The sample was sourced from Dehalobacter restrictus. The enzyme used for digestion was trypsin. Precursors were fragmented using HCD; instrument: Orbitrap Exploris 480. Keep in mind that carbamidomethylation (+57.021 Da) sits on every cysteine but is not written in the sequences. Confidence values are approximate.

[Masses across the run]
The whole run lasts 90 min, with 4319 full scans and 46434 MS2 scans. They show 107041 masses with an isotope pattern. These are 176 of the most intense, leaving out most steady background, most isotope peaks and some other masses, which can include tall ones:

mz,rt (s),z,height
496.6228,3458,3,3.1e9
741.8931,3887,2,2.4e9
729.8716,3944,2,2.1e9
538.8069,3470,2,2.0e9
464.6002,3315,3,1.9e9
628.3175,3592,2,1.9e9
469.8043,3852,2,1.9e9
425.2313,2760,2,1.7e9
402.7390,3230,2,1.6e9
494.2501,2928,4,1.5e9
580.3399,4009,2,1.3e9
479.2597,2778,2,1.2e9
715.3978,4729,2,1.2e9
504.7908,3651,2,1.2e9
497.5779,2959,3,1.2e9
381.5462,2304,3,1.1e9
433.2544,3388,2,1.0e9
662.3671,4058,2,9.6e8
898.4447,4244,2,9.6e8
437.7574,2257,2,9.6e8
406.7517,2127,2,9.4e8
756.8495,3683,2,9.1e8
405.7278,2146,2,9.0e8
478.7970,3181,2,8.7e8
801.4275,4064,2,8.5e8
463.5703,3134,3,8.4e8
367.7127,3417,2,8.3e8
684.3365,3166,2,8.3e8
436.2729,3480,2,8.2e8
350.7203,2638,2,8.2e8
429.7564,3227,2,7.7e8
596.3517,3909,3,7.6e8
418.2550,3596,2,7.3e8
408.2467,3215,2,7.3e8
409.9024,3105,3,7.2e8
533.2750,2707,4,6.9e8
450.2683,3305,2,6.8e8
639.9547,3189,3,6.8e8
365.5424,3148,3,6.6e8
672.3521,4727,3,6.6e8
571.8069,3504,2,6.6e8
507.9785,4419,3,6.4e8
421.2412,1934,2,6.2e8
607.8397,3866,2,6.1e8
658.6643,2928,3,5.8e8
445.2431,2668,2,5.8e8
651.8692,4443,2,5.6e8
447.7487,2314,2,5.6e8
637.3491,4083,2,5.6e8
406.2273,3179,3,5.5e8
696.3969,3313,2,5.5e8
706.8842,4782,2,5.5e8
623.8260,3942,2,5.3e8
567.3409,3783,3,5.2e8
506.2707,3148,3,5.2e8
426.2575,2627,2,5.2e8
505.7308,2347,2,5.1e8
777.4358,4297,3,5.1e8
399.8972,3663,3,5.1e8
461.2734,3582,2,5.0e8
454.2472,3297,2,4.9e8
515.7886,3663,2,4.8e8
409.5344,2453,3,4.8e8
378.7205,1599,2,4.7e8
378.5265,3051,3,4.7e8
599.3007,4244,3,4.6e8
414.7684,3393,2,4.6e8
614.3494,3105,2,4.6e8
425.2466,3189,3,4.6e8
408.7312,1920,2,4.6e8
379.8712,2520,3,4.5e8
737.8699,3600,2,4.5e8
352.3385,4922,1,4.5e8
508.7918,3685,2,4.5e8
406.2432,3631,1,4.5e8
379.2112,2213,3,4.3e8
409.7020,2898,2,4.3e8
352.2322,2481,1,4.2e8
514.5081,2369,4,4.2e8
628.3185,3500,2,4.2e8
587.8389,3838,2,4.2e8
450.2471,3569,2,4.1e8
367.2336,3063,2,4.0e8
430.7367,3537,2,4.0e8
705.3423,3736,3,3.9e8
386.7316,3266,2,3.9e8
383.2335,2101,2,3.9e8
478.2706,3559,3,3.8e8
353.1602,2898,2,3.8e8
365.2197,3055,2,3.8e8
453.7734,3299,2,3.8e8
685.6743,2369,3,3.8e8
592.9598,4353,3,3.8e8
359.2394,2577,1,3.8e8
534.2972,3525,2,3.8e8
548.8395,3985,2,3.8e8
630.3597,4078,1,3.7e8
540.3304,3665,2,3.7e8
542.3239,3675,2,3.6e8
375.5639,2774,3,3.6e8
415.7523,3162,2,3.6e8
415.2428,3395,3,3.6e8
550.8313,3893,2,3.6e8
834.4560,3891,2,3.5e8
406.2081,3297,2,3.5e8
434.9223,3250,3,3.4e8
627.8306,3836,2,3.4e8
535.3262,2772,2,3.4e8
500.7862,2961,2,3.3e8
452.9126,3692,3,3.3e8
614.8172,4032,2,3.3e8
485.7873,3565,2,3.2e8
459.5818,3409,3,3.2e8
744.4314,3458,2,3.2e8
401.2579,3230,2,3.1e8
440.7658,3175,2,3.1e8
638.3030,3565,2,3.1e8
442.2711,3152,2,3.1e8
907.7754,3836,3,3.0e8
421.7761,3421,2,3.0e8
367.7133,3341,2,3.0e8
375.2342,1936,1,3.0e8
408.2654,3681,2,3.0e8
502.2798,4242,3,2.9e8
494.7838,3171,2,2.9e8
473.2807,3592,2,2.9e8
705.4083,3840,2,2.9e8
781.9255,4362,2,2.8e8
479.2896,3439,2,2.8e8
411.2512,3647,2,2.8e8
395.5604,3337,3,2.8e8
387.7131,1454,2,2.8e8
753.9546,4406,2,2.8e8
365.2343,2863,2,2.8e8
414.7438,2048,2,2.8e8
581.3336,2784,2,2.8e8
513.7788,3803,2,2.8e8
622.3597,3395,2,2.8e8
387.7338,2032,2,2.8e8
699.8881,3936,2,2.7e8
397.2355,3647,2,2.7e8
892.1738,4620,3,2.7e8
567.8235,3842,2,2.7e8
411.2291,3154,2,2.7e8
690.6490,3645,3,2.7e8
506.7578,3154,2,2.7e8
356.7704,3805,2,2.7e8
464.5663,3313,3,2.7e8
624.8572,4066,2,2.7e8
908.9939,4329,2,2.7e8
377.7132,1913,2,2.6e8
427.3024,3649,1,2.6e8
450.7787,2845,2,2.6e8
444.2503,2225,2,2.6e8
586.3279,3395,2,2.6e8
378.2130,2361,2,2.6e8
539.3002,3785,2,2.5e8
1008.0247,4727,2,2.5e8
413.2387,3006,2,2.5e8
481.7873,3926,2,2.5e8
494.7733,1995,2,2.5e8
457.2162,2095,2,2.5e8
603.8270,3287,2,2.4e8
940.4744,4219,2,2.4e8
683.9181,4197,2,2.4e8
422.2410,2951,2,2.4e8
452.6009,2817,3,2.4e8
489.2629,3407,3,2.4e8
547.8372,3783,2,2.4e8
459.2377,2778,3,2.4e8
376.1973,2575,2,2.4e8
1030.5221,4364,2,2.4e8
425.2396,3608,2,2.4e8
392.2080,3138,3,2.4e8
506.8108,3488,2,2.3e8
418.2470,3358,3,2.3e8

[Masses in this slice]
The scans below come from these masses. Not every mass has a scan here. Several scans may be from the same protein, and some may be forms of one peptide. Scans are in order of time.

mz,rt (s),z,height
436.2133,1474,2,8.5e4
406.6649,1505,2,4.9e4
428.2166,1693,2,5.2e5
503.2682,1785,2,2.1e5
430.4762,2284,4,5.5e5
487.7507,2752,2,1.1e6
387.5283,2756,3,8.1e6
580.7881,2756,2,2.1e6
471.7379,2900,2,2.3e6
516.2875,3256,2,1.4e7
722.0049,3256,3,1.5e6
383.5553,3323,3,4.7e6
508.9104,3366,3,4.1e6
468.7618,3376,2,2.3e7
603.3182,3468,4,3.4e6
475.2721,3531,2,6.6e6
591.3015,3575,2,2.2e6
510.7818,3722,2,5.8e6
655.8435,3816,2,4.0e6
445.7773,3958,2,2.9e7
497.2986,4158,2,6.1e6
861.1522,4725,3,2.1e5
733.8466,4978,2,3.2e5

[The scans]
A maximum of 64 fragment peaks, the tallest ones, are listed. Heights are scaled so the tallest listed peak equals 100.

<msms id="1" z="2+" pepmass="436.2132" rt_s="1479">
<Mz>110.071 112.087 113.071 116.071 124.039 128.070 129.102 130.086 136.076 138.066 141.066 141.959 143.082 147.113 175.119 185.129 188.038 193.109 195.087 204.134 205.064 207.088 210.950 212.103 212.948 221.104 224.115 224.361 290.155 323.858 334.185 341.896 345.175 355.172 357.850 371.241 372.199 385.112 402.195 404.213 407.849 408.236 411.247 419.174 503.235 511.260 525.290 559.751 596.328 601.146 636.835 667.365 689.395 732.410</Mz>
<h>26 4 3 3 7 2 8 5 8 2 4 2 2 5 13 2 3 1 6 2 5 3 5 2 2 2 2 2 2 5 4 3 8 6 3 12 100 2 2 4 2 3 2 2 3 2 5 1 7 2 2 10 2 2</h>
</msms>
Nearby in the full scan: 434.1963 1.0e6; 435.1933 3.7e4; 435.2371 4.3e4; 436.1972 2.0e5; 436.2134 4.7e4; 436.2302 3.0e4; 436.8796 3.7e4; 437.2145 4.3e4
Fragment assignments: 110.071 is imm. H; 112.087 is imm. R-NH3; 141.066 is b(2)-CH4SO; 175.119 is y(1); 205.064 is b(2); 212.103 is b(3)-CH4SO; 290.155 is y(5)-NH3^2; 334.185 is y(6)^2; 404.213 is parent-CH4SO^2; 411.247 is y(3); 525.290 is y(4); 596.328 is y(5); 667.365 is y(6)
First choice: GM[Oxidation]AANHVR
Confidence in the match: 99%
Alternatives: n/a
Source protein: Peptide chain release factor 3 (prfC, A0A857DGZ1)

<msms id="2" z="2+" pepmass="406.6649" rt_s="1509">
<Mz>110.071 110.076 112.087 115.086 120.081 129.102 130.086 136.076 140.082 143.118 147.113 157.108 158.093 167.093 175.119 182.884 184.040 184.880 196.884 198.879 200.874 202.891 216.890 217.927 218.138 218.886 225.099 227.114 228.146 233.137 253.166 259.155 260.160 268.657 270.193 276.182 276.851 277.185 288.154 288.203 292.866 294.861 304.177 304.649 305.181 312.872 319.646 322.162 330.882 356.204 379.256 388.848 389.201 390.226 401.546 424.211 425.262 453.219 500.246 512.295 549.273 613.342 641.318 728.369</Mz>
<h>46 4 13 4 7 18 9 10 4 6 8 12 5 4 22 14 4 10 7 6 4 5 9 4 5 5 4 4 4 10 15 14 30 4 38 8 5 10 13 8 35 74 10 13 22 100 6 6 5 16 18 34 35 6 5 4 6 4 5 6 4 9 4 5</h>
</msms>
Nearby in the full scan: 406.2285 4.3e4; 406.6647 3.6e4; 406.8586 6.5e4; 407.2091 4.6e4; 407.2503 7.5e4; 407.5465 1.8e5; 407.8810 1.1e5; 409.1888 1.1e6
Fragment assignments: no ion series assigned
First choice: none found
Part of the spectrum fits: RAQHDTSHIR (3+), giving 175.119 is y(1); 228.146 is b(2); 288.203 is y(2); 356.204 is b(3); 425.262 is y(3); 512.295 is y(4); 613.342 is y(5); 728.369 is y(6)

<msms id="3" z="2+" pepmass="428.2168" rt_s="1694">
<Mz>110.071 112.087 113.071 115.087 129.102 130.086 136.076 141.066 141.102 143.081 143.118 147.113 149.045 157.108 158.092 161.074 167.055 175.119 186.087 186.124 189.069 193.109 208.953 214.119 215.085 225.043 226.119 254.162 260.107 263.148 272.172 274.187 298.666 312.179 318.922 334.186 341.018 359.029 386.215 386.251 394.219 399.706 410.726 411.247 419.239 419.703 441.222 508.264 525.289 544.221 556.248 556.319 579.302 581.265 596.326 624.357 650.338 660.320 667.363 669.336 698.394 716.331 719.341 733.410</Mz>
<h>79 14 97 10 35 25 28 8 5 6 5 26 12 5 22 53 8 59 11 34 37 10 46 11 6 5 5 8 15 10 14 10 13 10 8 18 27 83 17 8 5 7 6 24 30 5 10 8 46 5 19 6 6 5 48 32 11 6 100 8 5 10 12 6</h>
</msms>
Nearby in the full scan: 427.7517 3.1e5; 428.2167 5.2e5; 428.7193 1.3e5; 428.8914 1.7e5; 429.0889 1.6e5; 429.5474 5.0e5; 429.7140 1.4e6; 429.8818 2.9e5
Compared with scan 1, this peptide measures about 15.99 Da lighter. Shared peaks include scan 1's y(1), y(3), y(4), y(5), y(6) and y(6)^2. Shifted by that mass: scan 1's b(2) to 189.069.
Fragment assignments: 110.071 is imm. H; 112.087 is imm. R-NH3; 115.087 is internal AA-CO; 143.081 is internal AA; 157.108 is y(1)-H2O; 158.092 is y(1)-NH3; 161.074 is a(2); 175.119 is y(1); 186.087 is internal AN; 189.069 is b(2); 260.107 is b(3); 263.148 is y(4)^2; 274.187 is y(2); 298.666 is y(5)^2; 334.186 is y(6)^2; 394.219 is y(3)-NH3; 399.706 is y(7)^2; 411.247 is y(3); 419.703 is parent-NH3^2; 508.264 is y(4)-NH3; 525.289 is y(4); 579.302 is y(5)-NH3; 596.326 is y(5); 650.338 is y(6)-NH3; 667.363 is y(6)
First choice: GMAANHVR
Confidence in the match: 99%
Alternatives: n/a
Source protein: Peptide chain release factor 3 (prfC, A0A857DGZ1)

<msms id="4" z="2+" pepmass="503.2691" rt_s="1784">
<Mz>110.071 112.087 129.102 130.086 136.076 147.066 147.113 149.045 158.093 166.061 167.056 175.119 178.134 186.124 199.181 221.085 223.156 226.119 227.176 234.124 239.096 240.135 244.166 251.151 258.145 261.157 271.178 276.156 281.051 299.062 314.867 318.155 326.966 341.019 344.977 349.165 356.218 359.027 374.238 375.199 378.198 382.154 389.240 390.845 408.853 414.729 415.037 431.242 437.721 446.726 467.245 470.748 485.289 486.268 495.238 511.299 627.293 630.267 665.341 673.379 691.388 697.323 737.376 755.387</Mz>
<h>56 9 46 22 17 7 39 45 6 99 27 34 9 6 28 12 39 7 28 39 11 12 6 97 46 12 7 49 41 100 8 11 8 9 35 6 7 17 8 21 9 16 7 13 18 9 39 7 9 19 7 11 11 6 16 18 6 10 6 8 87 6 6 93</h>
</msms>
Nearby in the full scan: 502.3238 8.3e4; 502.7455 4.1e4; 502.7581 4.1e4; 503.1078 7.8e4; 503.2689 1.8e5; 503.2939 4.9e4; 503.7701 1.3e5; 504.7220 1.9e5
Fragment assignments: 110.071 is imm. H; 129.102 is y(1)-H2O; 130.086 is y(1)-NH3; 147.113 is y(1); 186.124 is y(2)-H2O; 223.156 is a(2); 251.151 is b(2); 261.157 is y(3); 374.238 is y(4); 378.198 is y(7)^2; 382.154 is internal HPM[Oxidation]; 414.729 is y(8)-CH4SO^2; 431.242 is b(4)-CH4SO; 446.726 is y(8)^2; 467.245 is a(4); 495.238 is b(4); 511.299 is y(5); 691.388 is y(7)-CH4SO; 755.387 is y(7)
First choice: IHPM[Oxidation]HIGGK
Confidence in the match: 99%
Alternatives: n/a
Source protein: UPF0173 metal-dependent hydrolase GQ588_09280 (GQ588_09280, A0A857DJY8)

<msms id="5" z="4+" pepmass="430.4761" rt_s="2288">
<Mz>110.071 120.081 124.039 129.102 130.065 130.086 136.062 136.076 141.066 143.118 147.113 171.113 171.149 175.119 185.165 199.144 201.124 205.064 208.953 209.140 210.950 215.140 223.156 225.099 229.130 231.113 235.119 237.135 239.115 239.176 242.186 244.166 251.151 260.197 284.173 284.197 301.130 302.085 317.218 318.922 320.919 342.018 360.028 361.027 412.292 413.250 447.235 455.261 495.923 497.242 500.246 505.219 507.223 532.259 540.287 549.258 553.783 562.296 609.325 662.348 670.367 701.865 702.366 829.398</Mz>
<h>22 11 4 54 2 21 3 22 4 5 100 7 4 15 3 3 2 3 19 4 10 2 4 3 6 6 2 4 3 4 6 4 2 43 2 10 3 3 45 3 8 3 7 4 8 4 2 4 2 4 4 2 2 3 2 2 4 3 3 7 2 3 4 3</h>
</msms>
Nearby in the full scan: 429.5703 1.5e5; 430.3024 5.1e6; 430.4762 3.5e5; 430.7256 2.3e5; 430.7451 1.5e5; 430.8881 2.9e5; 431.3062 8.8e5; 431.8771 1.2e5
Fragment assignments: 110.071 is imm. H; 129.102 is y(1)-H2O; 130.086 is y(1)-NH3; 147.113 is y(1); 209.140 is a(2); 237.135 is b(2); 497.242 is b(9)^2; 500.246 is y(4); 553.783 is b(10)^2
First choice: HVDTEGRPTLITHDK
Confidence in the match: 60%
Alternatives: n/a
Source protein: Glutamine synthetase (glnA, A0A857DJ24), if the peptide is right

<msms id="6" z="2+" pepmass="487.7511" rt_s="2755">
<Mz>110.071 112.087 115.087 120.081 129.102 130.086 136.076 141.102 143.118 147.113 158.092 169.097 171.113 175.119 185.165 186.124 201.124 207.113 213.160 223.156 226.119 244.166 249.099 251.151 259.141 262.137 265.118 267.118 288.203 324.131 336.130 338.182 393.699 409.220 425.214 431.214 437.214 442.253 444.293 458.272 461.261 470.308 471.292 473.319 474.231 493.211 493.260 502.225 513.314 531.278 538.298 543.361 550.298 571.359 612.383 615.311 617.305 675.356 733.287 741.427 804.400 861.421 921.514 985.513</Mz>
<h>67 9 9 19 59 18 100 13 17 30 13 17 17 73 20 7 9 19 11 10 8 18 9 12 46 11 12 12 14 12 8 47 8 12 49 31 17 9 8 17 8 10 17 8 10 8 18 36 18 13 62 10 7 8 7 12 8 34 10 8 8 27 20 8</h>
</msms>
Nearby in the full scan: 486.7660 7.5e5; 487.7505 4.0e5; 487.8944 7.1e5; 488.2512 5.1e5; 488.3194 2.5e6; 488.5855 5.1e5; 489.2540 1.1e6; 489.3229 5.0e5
Fragment assignments: 110.071 is imm. H; 112.087 is imm. R-NH3; 136.076 is imm. Y; 143.118 is a(2); 158.092 is y(1)-NH3; 171.113 is b(2); 175.119 is y(1); 223.156 is internal HI-CO; 251.151 is internal HI; 324.131 is internal GEH; 338.182 is y(5)^2; 393.699 is y(6)-H2O^2; 409.220 is a(4); 425.214 is y(3); 431.214 is y(7)^2; 437.214 is b(4); 538.298 is y(4); 550.298 is b(5); 675.356 is y(5); 804.400 is y(6); 861.421 is y(7)
First choice: LGEHIYSR
Confidence in the match: 90%
Alternatives: n/a
Source protein: Glutamine synthetase (glnA, A0A857DJ24)

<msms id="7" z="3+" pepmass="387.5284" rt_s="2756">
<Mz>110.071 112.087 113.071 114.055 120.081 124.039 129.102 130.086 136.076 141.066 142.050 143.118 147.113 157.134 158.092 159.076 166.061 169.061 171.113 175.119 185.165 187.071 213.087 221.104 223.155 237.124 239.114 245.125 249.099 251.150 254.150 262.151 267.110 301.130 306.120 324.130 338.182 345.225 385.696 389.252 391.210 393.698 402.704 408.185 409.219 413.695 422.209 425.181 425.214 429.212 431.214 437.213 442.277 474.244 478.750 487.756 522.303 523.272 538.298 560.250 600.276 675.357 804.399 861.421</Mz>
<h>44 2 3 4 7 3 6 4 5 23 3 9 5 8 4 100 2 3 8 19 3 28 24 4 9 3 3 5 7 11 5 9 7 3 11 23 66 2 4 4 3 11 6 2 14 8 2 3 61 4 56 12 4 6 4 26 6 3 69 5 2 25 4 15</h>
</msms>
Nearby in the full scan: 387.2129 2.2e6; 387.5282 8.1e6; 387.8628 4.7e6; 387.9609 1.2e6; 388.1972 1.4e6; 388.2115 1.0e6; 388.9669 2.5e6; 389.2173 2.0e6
Relative to scan 6, this peptide measures about 186.08 Da heavier. Shared peaks include that scan's y(1), y(3), y(4), y(5), y(5)^2, y(6), y(7) and y(7)^2.
Fragment assignments: 110.071 is imm. H; 112.087 is imm. R-NH3; 136.076 is imm. Y; 143.118 is internal LG-CO; 158.092 is y(1)-NH3; 159.076 is a(2); 169.061 is b(2)-H2O; 171.113 is internal LG; 175.119 is y(1); 187.071 is b(2); 223.155 is internal HI-CO; 239.114 is internal EH-CO; 245.125 is y(2)-NH3; 249.099 is internal EH-H2O; 251.150 is internal HI; 262.151 is y(2); 267.110 is internal EH; 306.120 is internal GEH-H2O; 324.130 is internal GEH; 338.182 is y(5)^2; 393.698 is y(6)-H2O^2; 402.704 is y(6)^2; 408.185 is y(3)-NH3; 422.209 is y(7)-H2O^2; 425.214 is y(3); 431.214 is y(7)^2; 437.213 is internal LGEH; 478.750 is y(8)-H2O^2; 487.756 is y(8)^2; 523.272 is y(9)^2; 538.298 is y(4); 675.357 is y(5); 804.399 is y(6); 861.421 is y(7)
First choice: DALGEHIYSR
Confidence in the match: 99%
Alternatives: n/a
Source protein: Glutamine synthetase (glnA, A0A857DJ24)

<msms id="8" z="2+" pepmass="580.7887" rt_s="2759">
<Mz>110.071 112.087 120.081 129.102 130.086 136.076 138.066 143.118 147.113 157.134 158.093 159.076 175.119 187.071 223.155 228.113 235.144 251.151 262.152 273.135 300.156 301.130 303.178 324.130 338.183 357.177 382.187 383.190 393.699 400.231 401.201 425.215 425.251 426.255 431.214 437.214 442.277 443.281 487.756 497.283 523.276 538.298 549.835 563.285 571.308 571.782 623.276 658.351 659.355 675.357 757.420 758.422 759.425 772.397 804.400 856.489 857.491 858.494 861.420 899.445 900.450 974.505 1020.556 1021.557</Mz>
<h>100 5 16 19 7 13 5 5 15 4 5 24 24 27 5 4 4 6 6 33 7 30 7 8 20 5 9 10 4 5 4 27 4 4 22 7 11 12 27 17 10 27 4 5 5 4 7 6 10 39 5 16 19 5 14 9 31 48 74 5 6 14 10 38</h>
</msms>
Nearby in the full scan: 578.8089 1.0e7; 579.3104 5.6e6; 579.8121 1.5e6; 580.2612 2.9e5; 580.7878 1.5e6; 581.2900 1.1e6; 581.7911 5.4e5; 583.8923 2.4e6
The same neutral mass as scan 7, at another charge and at about the same time. The peaks in common include that scan's y(4), y(5), y(5)^2, y(6), y(7), y(7)^2, y(8)^2 and y(9)^2.
Fragment assignments: 110.071 is imm. H; 112.087 is imm. R-NH3; 136.076 is imm. Y; 158.093 is y(1)-NH3; 159.076 is a(2); 175.119 is y(1); 187.071 is b(2); 223.155 is internal HI-CO; 251.151 is internal HI; 262.152 is y(2); 300.156 is b(3); 324.130 is internal GEH; 338.183 is y(5)^2; 357.177 is b(4); 393.699 is y(6)-H2O^2; 425.215 is y(3); 431.214 is y(7)^2; 437.214 is internal LGEH; 487.756 is y(8)^2; 523.276 is y(9)^2; 538.298 is y(4); 571.782 is parent-H2O^2; 623.276 is b(6); 675.357 is y(5); 804.400 is y(6); 861.420 is y(7); 974.505 is y(8)
First choice: DALGEHIYSR
Confidence in the match: 99%
Alternatives: n/a
Source protein: Glutamine synthetase (glnA, A0A857DJ24)

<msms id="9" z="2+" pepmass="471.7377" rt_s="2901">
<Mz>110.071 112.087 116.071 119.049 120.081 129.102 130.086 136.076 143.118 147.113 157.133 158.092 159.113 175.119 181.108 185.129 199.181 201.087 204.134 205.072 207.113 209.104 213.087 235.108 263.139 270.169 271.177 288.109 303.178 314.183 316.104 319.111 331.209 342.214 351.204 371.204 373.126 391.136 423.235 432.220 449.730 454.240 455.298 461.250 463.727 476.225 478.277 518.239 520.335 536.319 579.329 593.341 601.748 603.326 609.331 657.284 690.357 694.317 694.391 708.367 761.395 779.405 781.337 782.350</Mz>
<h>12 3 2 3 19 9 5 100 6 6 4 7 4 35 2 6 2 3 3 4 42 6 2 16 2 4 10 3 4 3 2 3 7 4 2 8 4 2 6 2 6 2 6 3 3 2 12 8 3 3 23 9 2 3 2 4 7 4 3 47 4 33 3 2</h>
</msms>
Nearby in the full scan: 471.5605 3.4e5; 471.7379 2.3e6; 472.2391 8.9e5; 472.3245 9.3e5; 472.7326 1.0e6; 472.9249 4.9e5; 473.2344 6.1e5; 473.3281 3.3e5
Fragment assignments: 112.087 is imm. R-NH3; 120.081 is imm. F; 136.076 is imm. Y; 158.092 is y(1)-NH3; 175.119 is y(1); 201.087 is internal AE; 207.113 is a(2); 235.108 is b(2); 314.183 is y(3)-NH3; 331.209 is y(3); 461.250 is y(4)-NH3; 478.277 is y(4); 579.329 is y(5); 690.357 is y(6)-H2O; 708.367 is y(6); 761.395 is y(7)-H2O; 779.405 is y(7)
First choice: YAETFGVR
Confidence in the match: 99%
Alternatives: n/a
Source protein: UPF0173 metal-dependent hydrolase GQ588_09280 (GQ588_09280, A0A857DJY8)

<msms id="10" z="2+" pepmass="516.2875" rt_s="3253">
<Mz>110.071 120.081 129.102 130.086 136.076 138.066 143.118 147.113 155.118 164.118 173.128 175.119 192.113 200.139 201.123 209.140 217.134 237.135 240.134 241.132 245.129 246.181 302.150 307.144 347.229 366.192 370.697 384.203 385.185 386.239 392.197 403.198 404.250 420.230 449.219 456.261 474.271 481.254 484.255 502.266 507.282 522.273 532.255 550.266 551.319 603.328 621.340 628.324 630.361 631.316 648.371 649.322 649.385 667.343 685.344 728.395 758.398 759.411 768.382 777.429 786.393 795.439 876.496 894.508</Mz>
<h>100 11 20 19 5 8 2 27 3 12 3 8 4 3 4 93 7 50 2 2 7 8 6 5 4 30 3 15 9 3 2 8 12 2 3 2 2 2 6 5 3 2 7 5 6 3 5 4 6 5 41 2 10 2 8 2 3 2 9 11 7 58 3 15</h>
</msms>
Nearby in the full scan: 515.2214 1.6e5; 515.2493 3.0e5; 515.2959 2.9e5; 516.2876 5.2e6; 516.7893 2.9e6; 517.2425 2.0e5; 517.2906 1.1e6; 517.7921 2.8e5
Fragment assignments: 110.071 is imm. H; 120.081 is imm. F; 129.102 is y(1)-H2O; 130.086 is y(1)-NH3; 147.113 is y(1); 173.128 is internal TV-CO; 201.123 is internal TV; 209.140 is a(2); 217.134 is internal FP-CO; 237.135 is b(2); 241.132 is b(4)^2; 245.129 is internal FP; 246.181 is y(2); 302.150 is internal PFG; 347.229 is y(3); 366.192 is b(3)-H2O; 384.203 is b(3); 386.239 is y(4)-H2O; 392.197 is internal FPF; 403.198 is internal PFGT; 404.250 is y(4); 449.219 is internal FPFG; 481.254 is b(4); 502.266 is internal PFGTV; 507.282 is parent-H2O^2; 551.319 is y(5); 628.324 is b(5); 630.361 is y(6)-H2O; 648.371 is y(6); 685.344 is b(6); 758.398 is a(7); 768.382 is b(7)-H2O; 777.429 is y(7)-H2O; 786.393 is b(7); 795.439 is y(7); 876.496 is y(8)-H2O; 894.508 is y(8)
First choice: HVFPFGTVK
Confidence in the match: 99%
Alternatives: n/a
Source protein: UPF0173 metal-dependent hydrolase GQ588_09280 (GQ588_09280, A0A857DJY8)

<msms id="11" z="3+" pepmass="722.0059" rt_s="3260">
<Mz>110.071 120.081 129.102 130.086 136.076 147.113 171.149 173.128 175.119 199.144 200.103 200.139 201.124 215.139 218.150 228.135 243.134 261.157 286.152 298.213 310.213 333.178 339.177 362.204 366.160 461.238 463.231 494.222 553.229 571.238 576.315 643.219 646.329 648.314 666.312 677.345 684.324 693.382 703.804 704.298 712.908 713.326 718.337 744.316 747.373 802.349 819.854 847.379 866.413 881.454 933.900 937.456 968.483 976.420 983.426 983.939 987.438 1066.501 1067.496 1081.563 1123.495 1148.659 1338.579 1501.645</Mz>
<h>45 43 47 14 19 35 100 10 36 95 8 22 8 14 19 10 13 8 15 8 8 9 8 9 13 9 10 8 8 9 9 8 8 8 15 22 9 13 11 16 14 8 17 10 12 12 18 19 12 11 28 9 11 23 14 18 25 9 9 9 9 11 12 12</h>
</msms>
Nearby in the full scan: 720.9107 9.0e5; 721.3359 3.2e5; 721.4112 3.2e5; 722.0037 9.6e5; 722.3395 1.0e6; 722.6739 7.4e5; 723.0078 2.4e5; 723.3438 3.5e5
Fragment assignments: 110.071 is imm. H; 120.081 is imm. F; 129.102 is y(1)-H2O; 130.086 is y(1)-NH3; 136.076 is imm. Y; 147.113 is y(1); 171.149 is a(2); 199.144 is b(2); 200.139 is y(2)-H2O; 201.124 is y(2)-NH3; 218.150 is y(2); 298.213 is b(3); 333.178 is y(3); 366.160 is internal PMH; 461.238 is y(4); 718.337 is y(6); 744.316 is internal PMHYNT; 819.854 is y(13)^2; 847.379 is y(7); 933.900 is y(15)^2; 976.420 is y(8); 983.426 is y(16)^2; 1123.495 is y(9); 1338.579 is y(11); 1501.645 is y(12)
First choice: VVVPMHYNTFEEEQQDAK
Confidence in the match: 99%
Alternatives: n/a
Source protein: UPF0173 metal-dependent hydrolase GQ588_09280 (GQ588_09280, A0A857DJY8)

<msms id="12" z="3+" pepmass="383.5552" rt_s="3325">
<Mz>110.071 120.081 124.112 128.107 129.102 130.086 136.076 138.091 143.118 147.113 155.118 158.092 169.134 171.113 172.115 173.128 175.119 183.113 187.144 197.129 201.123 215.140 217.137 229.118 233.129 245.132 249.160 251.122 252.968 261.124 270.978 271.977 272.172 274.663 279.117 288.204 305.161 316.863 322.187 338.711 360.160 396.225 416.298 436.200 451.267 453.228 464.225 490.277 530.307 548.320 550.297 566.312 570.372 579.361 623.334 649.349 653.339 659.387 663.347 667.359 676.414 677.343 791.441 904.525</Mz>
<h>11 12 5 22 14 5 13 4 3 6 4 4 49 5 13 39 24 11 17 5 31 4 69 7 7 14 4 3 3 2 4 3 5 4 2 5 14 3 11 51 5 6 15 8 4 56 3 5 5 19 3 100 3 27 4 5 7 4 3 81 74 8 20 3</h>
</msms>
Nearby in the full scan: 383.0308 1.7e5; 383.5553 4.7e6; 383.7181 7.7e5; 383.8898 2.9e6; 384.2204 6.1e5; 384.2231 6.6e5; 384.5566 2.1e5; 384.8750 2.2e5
Fragment assignments: 129.102 is y(1)-H2O; 130.086 is y(1)-NH3; 136.076 is imm. Y; 147.113 is y(1); 217.137 is a(2); 245.132 is b(2); 338.711 is y(5)^2; 360.160 is internal MID; 396.225 is y(6)^2; 416.298 is y(3); 530.307 is internal PYLR; 579.361 is y(4); 659.387 is y(5)-NH3; 676.414 is y(5); 791.441 is y(6); 904.525 is y(7)
First choice: LMIDPYLRK
Confidence in the match: 99%
Alternatives: n/a
Source protein: UPF0173 metal-dependent hydrolase GQ588_09280 (GQ588_09280, A0A857DJY8)

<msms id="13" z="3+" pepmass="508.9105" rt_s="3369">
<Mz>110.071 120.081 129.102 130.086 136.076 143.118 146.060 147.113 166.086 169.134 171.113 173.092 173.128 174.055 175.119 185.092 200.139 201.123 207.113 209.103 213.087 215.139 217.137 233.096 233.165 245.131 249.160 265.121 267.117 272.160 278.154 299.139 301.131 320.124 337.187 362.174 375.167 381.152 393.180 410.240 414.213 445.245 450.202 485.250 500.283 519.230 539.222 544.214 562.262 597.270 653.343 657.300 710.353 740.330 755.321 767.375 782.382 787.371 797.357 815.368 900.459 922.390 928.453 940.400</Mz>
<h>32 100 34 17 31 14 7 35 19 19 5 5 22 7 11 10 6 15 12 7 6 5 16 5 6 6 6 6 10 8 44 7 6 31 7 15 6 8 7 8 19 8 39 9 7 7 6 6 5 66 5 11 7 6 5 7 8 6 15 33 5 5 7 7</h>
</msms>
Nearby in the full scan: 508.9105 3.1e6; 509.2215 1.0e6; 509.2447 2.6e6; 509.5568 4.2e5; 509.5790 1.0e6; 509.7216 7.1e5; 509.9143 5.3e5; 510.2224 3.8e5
Fragment assignments: 110.071 is imm. H; 120.081 is imm. F; 129.102 is y(1)-H2O; 130.086 is y(1)-NH3; 136.076 is imm. Y; 143.118 is internal GL-CO; 147.113 is y(1); 171.113 is internal GL; 209.103 is internal HA; 249.160 is a(2); 272.160 is internal TGL; 278.154 is y(2); 299.139 is y(5)^2; 301.131 is internal YH; 320.124 is internal FGD; 375.167 is y(3)-H2O; 381.152 is internal HAGD; 393.180 is y(3); 414.213 is b(3); 450.202 is y(4); 485.250 is b(4); 597.270 is y(5); 657.300 is b(6); 710.353 is y(6); 740.330 is b(7)-H2O; 767.375 is y(7); 787.371 is a(8); 797.357 is b(8)-H2O; 815.368 is b(8); 900.459 is a(9); 928.453 is b(9)
First choice: LYHAGDTGLFGDMK
Confidence in the match: 99%
Alternatives: n/a
Source protein: UPF0173 metal-dependent hydrolase GQ588_09280 (GQ588_09280, A0A857DJY8)

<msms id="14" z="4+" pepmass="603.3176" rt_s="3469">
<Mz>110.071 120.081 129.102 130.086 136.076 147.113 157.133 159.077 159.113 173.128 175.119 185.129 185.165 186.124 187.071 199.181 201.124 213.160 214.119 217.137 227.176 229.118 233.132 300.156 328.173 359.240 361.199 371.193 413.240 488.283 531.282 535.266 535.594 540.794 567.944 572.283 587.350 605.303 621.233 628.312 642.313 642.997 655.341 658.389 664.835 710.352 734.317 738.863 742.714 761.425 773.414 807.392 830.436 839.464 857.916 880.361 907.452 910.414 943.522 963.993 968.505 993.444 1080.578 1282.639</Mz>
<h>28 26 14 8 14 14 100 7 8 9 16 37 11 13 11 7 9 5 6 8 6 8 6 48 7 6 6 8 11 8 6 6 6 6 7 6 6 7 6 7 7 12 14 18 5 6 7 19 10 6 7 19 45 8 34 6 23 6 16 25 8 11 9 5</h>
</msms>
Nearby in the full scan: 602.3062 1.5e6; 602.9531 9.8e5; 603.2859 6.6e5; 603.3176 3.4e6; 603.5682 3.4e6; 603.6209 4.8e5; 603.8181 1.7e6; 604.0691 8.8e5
Fragment assignments: 110.071 is imm. H; 157.133 is a(2); 159.077 is internal DA-CO; 173.128 is internal VT-CO; 175.119 is y(1); 185.129 is b(2); 185.165 is internal LV-CO; 187.071 is internal DA; 199.181 is internal IL-CO; 201.124 is internal VT; 213.160 is internal LV; 227.176 is internal IL; 229.118 is internal LD; 300.156 is b(3); 359.240 is y(3); 371.193 is b(4); 413.240 is internal LDAI; 488.283 is y(4); 540.794 is y(10)^2; 572.283 is y(16)^3; 587.350 is y(5); 605.303 is y(17)^3; 642.997 is y(18)^3; 658.389 is y(6); 710.352 is y(13)^2; 738.863 is y(14)^2; 742.714 is y(21)^3; 773.414 is y(7); 807.392 is y(15)^2; 830.436 is y(8); 857.916 is y(16)^2; 907.452 is y(17)^2; 943.522 is y(9); 963.993 is y(18)^2; 1080.578 is y(10); 1282.639 is y(12)
First choice: ALDAILVTHGHSDHLGDAVELAR
Confidence in the match: 99%
Alternatives: n/a
Source protein: UPF0173 metal-dependent hydrolase GQ588_09280 (GQ588_09280, A0A857DJY8)

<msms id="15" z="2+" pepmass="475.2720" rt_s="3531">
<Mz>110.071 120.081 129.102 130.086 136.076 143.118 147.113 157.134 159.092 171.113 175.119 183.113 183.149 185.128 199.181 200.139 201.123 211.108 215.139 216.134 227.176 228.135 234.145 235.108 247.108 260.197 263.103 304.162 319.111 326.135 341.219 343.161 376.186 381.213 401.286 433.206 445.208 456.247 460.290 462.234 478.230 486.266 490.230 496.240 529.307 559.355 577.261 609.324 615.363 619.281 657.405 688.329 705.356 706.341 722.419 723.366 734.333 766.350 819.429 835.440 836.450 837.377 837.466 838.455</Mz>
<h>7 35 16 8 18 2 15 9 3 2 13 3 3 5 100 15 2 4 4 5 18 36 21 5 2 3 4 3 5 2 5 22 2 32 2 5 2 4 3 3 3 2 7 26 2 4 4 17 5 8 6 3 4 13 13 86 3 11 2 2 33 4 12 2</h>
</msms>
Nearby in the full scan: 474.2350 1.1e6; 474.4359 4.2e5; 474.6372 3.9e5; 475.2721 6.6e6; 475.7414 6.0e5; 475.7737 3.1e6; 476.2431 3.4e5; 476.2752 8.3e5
Fragment assignments: 120.081 is imm. F; 129.102 is y(1)-H2O; 130.086 is y(1)-NH3; 147.113 is y(1); 199.181 is a(2); 200.139 is internal IN-CO; 216.134 is y(2)-H2O; 227.176 is b(2); 228.135 is internal IN; 234.145 is y(2); 235.108 is internal FS; 263.103 is internal DF; 341.219 is b(3); 343.161 is internal NLD; 376.186 is internal LDF; 381.213 is y(3); 456.247 is internal INLD; 478.230 is y(4)-H2O; 490.230 is internal NLDF; 496.240 is y(4); 609.324 is y(5); 705.356 is y(6)-H2O; 706.341 is y(6)-NH3; 723.366 is y(6); 819.429 is y(7)-NH3; 836.450 is y(7)
First choice: IINLDFSK
Confidence in the match: 99%
Alternatives: n/a
Source protein: Peptide chain release factor 3 (prfC, A0A857DGZ1)

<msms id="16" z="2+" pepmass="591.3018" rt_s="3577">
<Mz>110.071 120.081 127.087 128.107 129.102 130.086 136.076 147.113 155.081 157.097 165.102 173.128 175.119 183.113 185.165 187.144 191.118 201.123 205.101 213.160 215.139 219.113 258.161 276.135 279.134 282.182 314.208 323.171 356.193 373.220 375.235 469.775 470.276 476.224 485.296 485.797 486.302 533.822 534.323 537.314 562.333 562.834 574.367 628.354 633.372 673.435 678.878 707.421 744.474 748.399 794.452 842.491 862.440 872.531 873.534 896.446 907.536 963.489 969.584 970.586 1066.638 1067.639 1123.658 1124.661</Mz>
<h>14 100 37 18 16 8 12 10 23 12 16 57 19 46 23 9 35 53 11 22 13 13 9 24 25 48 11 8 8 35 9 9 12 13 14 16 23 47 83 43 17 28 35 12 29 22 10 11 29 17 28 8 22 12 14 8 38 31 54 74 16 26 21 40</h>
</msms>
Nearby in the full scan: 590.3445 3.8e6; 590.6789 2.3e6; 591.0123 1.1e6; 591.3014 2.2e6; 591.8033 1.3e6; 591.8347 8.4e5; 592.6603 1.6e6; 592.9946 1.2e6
Fragment assignments: 120.081 is imm. F; 175.119 is y(1); 191.118 is a(2); 219.113 is b(2); 356.193 is y(3)-NH3; 373.220 is y(3); 486.302 is y(4); 633.372 is y(5); 748.399 is y(6); 862.440 is y(7); 963.489 is y(8)
First choice: AFTNDFLPTR
Confidence in the match: 99%
Alternatives: n/a
Source protein: ABC transporter substrate-binding protein (GQ588_06445, A0A857DHX7)
Probably mixed in: VTVLTMGPPQAVSALRK (3+), giving 147.113 is y(1); 201.123 is b(2); 574.367 is y(5); 673.435 is y(6); 744.474 is y(7); 872.531 is y(8); 969.584 is y(9); 1066.638 is y(10); 1123.658 is y(11)

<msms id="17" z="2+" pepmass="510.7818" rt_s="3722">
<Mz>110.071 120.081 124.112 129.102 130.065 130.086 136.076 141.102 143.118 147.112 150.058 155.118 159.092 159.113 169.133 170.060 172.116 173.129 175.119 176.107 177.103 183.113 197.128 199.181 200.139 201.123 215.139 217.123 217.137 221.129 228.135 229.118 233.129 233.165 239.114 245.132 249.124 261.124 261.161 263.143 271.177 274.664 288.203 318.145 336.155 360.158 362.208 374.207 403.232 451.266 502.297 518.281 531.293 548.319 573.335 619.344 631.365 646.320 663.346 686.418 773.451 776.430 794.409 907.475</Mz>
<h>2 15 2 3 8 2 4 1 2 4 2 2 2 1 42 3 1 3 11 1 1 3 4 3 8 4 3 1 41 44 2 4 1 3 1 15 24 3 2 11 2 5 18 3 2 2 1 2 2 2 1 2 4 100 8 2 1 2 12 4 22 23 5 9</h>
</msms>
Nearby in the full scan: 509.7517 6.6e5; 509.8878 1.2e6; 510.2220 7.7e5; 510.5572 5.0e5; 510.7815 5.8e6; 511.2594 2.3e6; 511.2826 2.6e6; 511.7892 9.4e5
Against scan 12, the neutral mass is about 128.09 Da lighter. Shared peaks include scan 12's b(2). Moved by the same mass, divided by the ion's charge: that scan's y(3) to 288.203 (y(2) here), y(4) to 451.266 (y(3) here), y(5) to 548.319 (y(4) here), y(5)^2 to 274.664 (y(4)^2 here), y(6) to 663.346 (y(5) here).
Fragment assignments: 136.076 is imm. Y; 175.119 is y(1); 201.123 is internal ID-CO; 217.137 is a(2); 229.118 is internal ID; 233.129 is internal PY-CO; 245.132 is b(2); 261.124 is internal PY; 271.177 is y(2)-NH3; 274.664 is y(4)^2; 288.203 is y(2); 360.158 is internal MID; 374.207 is internal PYL; 451.266 is y(3); 531.293 is y(4)-NH3; 548.319 is y(4); 646.320 is y(5)-NH3; 663.346 is y(5); 776.430 is y(6); 907.475 is y(7)
First choice: LMIDPYLR
Confidence in the match: 99%
Alternatives: n/a
Source protein: UPF0173 metal-dependent hydrolase GQ588_09280 (GQ588_09280, A0A857DJY8)

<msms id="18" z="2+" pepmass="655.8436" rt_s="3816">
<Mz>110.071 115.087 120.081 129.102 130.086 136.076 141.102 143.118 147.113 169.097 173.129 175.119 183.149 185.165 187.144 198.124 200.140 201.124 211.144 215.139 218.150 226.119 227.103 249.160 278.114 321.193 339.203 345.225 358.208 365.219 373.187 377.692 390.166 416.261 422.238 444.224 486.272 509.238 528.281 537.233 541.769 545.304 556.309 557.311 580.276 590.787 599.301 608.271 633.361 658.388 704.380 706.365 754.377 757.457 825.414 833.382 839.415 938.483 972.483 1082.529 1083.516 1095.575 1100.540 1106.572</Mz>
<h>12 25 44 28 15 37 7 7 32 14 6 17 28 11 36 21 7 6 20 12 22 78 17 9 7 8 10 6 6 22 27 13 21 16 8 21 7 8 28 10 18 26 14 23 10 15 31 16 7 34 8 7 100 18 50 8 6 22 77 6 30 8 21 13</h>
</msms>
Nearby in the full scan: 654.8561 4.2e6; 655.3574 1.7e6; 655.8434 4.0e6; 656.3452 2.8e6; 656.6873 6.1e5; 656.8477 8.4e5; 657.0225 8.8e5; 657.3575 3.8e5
Fragment assignments: 120.081 is imm. F; 129.102 is y(1)-H2O; 130.086 is y(1)-NH3; 136.076 is imm. Y; 141.102 is internal AP-CO; 147.113 is y(1); 169.097 is internal AP; 183.149 is a(2); 198.124 is internal PQ-CO; 200.140 is y(2)-H2O; 201.124 is y(2)-NH3; 211.144 is b(2); 218.150 is y(2); 226.119 is internal PQ; 227.103 is internal PE; 321.193 is b(3)-H2O; 339.203 is b(3); 365.219 is y(3); 373.187 is internal PQF; 377.692 is y(6)^2; 390.166 is internal PEY; 444.224 is internal PQFA; 486.272 is b(4); 528.281 is y(4); 537.233 is internal PEYF; 541.769 is y(9)-H2O^2; 557.311 is b(5); 590.787 is y(10)-NH3^2; 599.301 is y(10)^2; 608.271 is internal PEYFA; 754.377 is y(6); 825.414 is y(7); 972.483 is y(8); 1082.529 is y(9)-H2O; 1083.516 is y(9)-NH3; 1100.540 is y(9)
First choice: LPQFAPEYFAK
Confidence in the match: 99%
Alternatives: n/a
Source protein: Peptide chain release factor 3 (prfC, A0A857DGZ1)

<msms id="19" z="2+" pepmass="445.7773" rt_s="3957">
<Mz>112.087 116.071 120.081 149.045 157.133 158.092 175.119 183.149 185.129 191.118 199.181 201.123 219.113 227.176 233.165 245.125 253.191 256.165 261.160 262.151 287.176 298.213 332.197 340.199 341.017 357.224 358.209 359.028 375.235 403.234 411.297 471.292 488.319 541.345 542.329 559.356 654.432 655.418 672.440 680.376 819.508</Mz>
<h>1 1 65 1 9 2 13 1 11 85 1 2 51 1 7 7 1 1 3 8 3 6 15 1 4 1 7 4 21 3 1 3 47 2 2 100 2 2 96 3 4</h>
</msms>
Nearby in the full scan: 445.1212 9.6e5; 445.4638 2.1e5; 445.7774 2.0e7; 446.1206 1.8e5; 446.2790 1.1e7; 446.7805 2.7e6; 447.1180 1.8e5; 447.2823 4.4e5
Fragment assignments: 112.087 is imm. R-NH3; 120.081 is imm. F; 157.133 is internal LA-CO; 158.092 is y(1)-NH3; 175.119 is y(1); 185.129 is internal LA; 191.118 is a(2); 199.181 is internal LL-CO; 201.123 is internal LS; 219.113 is b(2); 227.176 is internal LL; 233.165 is internal FL-CO; 245.125 is y(2)-NH3; 261.160 is internal FL; 262.151 is y(2); 298.213 is internal LAL; 332.197 is b(3); 357.224 is y(3)-H2O; 358.209 is y(3)-NH3; 375.235 is y(3); 403.234 is b(4); 411.297 is internal LALL; 471.292 is y(4)-NH3; 488.319 is y(4); 541.345 is y(5)-H2O; 542.329 is y(5)-NH3; 559.356 is y(5); 654.432 is y(6)-H2O; 655.418 is y(6)-NH3; 672.440 is y(6); 819.508 is y(7)
First choice: AFLALLSR
Confidence in the match: 99%
Alternatives: n/a
Source protein: UPF0173 metal-dependent hydrolase GQ588_09280 (GQ588_09280, A0A857DJY8)

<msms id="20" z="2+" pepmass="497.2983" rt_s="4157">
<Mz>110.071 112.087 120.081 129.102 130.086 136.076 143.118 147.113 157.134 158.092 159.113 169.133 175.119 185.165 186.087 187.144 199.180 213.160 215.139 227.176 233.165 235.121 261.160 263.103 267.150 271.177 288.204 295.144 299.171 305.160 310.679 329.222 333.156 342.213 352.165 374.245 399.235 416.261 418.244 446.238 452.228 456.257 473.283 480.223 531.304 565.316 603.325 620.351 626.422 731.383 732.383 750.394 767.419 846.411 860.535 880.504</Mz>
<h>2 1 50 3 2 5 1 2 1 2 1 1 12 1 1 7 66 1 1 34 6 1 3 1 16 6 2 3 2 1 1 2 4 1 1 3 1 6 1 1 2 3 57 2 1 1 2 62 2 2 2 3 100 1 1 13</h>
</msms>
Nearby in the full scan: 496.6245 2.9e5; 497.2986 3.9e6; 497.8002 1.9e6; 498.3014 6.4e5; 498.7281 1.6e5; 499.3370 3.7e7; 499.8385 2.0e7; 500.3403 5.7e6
Fragment assignments: 112.087 is imm. R-NH3; 120.081 is imm. F; 158.092 is y(1)-NH3; 175.119 is y(1); 186.087 is internal GGA; 199.180 is a(2); 227.176 is b(2); 233.165 is internal LF-CO; 261.160 is internal LF; 267.150 is internal FF-CO; 271.177 is y(2)-NH3; 288.204 is y(2); 295.144 is internal FF; 299.171 is internal GGAI; 310.679 is y(6)^2; 333.156 is internal FGGA; 342.213 is y(3)-NH3; 352.165 is internal FFG; 374.245 is b(3); 399.235 is y(4)-NH3; 416.261 is y(4); 456.257 is y(5)-NH3; 473.283 is y(5); 603.325 is y(6)-NH3; 620.351 is y(6); 750.394 is y(7)-NH3; 767.419 is y(7); 880.504 is y(8)
First choice: LLFFGGAIR
Confidence in the match: 99%
Alternatives: n/a
Source protein: Peptide chain release factor 3 (prfC, A0A857DGZ1)

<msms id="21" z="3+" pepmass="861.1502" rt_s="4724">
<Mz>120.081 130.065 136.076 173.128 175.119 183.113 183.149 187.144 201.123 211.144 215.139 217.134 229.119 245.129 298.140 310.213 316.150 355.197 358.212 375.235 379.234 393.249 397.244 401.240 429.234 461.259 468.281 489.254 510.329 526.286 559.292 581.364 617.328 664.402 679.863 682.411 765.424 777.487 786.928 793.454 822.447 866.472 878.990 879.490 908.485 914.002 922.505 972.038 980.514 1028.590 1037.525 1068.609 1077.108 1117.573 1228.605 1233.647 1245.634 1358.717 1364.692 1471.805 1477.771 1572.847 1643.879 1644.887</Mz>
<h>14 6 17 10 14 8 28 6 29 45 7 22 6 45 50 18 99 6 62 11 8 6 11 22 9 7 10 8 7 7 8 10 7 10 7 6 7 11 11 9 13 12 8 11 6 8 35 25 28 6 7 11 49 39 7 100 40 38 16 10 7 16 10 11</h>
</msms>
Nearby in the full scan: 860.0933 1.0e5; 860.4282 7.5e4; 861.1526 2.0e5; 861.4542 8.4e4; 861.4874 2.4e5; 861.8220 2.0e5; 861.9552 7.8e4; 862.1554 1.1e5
Fragment assignments: 120.081 is imm. F; 173.128 is a(2); 175.119 is y(1); 183.113 is b(2)-H2O; 183.149 is internal LP-CO; 187.144 is internal TI-CO; 201.123 is b(2); 211.144 is internal LP; 215.139 is internal TI; 229.119 is internal DL; 298.140 is b(3)-H2O; 310.213 is internal PLV; 316.150 is b(3); 358.212 is y(3)-NH3; 375.235 is y(3); 397.244 is internal PLVS; 401.240 is a(4); 429.234 is b(4); 510.329 is internal PLVSL; 526.286 is b(5); 559.292 is y(10)^2; 581.364 is internal PLVSLA; 679.863 is y(12)^2; 765.424 is y(7); 786.928 is y(14)^2; 822.447 is y(15)^2; 866.472 is y(8); 878.990 is y(16)^2; 879.490 is y(16)^2 iso1; 922.505 is y(17)^2; 972.038 is y(18)^2; 980.514 is y(9); 1028.590 is y(19)^2; 1077.108 is y(20)^2; 1117.573 is y(10); 1228.605 is y(11)-NH3; 1245.634 is y(11); 1358.717 is y(12); 1471.805 is y(13); 1572.847 is y(14); 1643.879 is y(15); 1644.887 is y(15) iso1
First choice: LSDLPLVSLATIIQHNTSGFVSLR
Confidence in the match: 99%
Alternatives: n/a
Source protein: ABC transporter substrate-binding protein (GQ588_06445, A0A857DHX7)

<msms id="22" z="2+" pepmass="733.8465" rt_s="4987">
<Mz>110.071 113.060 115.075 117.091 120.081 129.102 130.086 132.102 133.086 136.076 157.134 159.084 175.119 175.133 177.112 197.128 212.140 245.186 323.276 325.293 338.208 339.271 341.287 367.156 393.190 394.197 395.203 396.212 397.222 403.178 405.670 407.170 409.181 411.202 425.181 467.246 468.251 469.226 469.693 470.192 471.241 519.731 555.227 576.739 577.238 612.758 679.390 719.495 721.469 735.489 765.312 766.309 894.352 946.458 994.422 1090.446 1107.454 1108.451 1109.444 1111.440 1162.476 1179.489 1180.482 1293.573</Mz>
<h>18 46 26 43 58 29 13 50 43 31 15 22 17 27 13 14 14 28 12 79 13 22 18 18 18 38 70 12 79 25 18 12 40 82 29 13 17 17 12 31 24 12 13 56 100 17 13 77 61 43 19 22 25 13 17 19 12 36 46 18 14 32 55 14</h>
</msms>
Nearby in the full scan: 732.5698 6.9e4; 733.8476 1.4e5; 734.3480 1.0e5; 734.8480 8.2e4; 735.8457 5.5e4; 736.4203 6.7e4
Fragment assignments: no ion series assigned
First choice: no peptide assigned

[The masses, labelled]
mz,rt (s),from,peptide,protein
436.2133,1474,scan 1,GM[Oxidation]AANHVR,prfC
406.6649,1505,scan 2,unknown,-
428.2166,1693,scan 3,GMAANHVR,prfC
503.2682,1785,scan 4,IHPM[Oxidation]HIGGK,UPF0173 metal-dependent hydrolase GQ588_09280 (A0A857DJY8)
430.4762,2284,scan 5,HVDTEGRPTLITHDK (uncertain),"glnA, if the peptide is right"
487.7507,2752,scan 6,LGEHIYSR,glnA
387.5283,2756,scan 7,DALGEHIYSR,glnA
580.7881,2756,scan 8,DALGEHIYSR,glnA
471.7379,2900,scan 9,YAETFGVR,UPF0173 metal-dependent hydrolase GQ588_09280 (A0A857DJY8)
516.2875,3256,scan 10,HVFPFGTVK,UPF0173 metal-dependent hydrolase GQ588_09280 (A0A857DJY8)
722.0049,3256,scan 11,VVVPMHYNTFEEEQQDAK,UPF0173 metal-dependent hydrolase GQ588_09280 (A0A857DJY8)
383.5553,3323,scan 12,LMIDPYLRK,UPF0173 metal-dependent hydrolase GQ588_09280 (A0A857DJY8)
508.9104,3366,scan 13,LYHAGDTGLFGDMK,UPF0173 metal-dependent hydrolase GQ588_09280 (A0A857DJY8)
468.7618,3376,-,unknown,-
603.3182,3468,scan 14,ALDAILVTHGHSDHLGDAVELAR,UPF0173 metal-dependent hydrolase GQ588_09280 (A0A857DJY8)
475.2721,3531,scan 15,IINLDFSK,prfC
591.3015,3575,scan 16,AFTNDFLPTR,ABC transporter substrate-binding protein (A0A857DHX7)
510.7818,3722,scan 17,LMIDPYLR,UPF0173 metal-dependent hydrolase GQ588_09280 (A0A857DJY8)
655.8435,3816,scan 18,LPQFAPEYFAK,prfC
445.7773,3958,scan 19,AFLALLSR,UPF0173 metal-dependent hydrolase GQ588_09280 (A0A857DJY8)
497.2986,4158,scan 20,LLFFGGAIR,prfC
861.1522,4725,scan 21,LSDLPLVSLATIIQHNTSGFVSLR,ABC transporter substrate-binding protein (A0A857DHX7)
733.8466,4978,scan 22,unknown,-

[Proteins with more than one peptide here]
- Scans 1, 3, 15, 18 and 20: 4 peptides of Peptide chain release factor 3 (prfC, A0A857DGZ1). These scans cover residues 33-41, 326-333 and 388-406 of its 528 residues.
- Scans 4, 9, 10, 11, 12, 13, 14, 17 and 19: 9 peptides of UPF0173 metal-dependent hydrolase GQ588_09280 (GQ588_09280, A0A857DJY8). These scans cover residues 20-28, 41-63, 78-103, 138-151 and 188-213 of its 231 residues.
- Scans 6, 7 and 8: 2 peptides of Glutamine synthetase (glnA, A0A857DJ24). These scans cover residues 405-414 of its 442 residues. Scan 5 may belong here too.
- Scans 16 and 21: 2 peptides of ABC transporter substrate-binding protein (GQ588_06445, A0A857DHX7). These scans cover residues 107-130 and 328-337 of its 337 residues.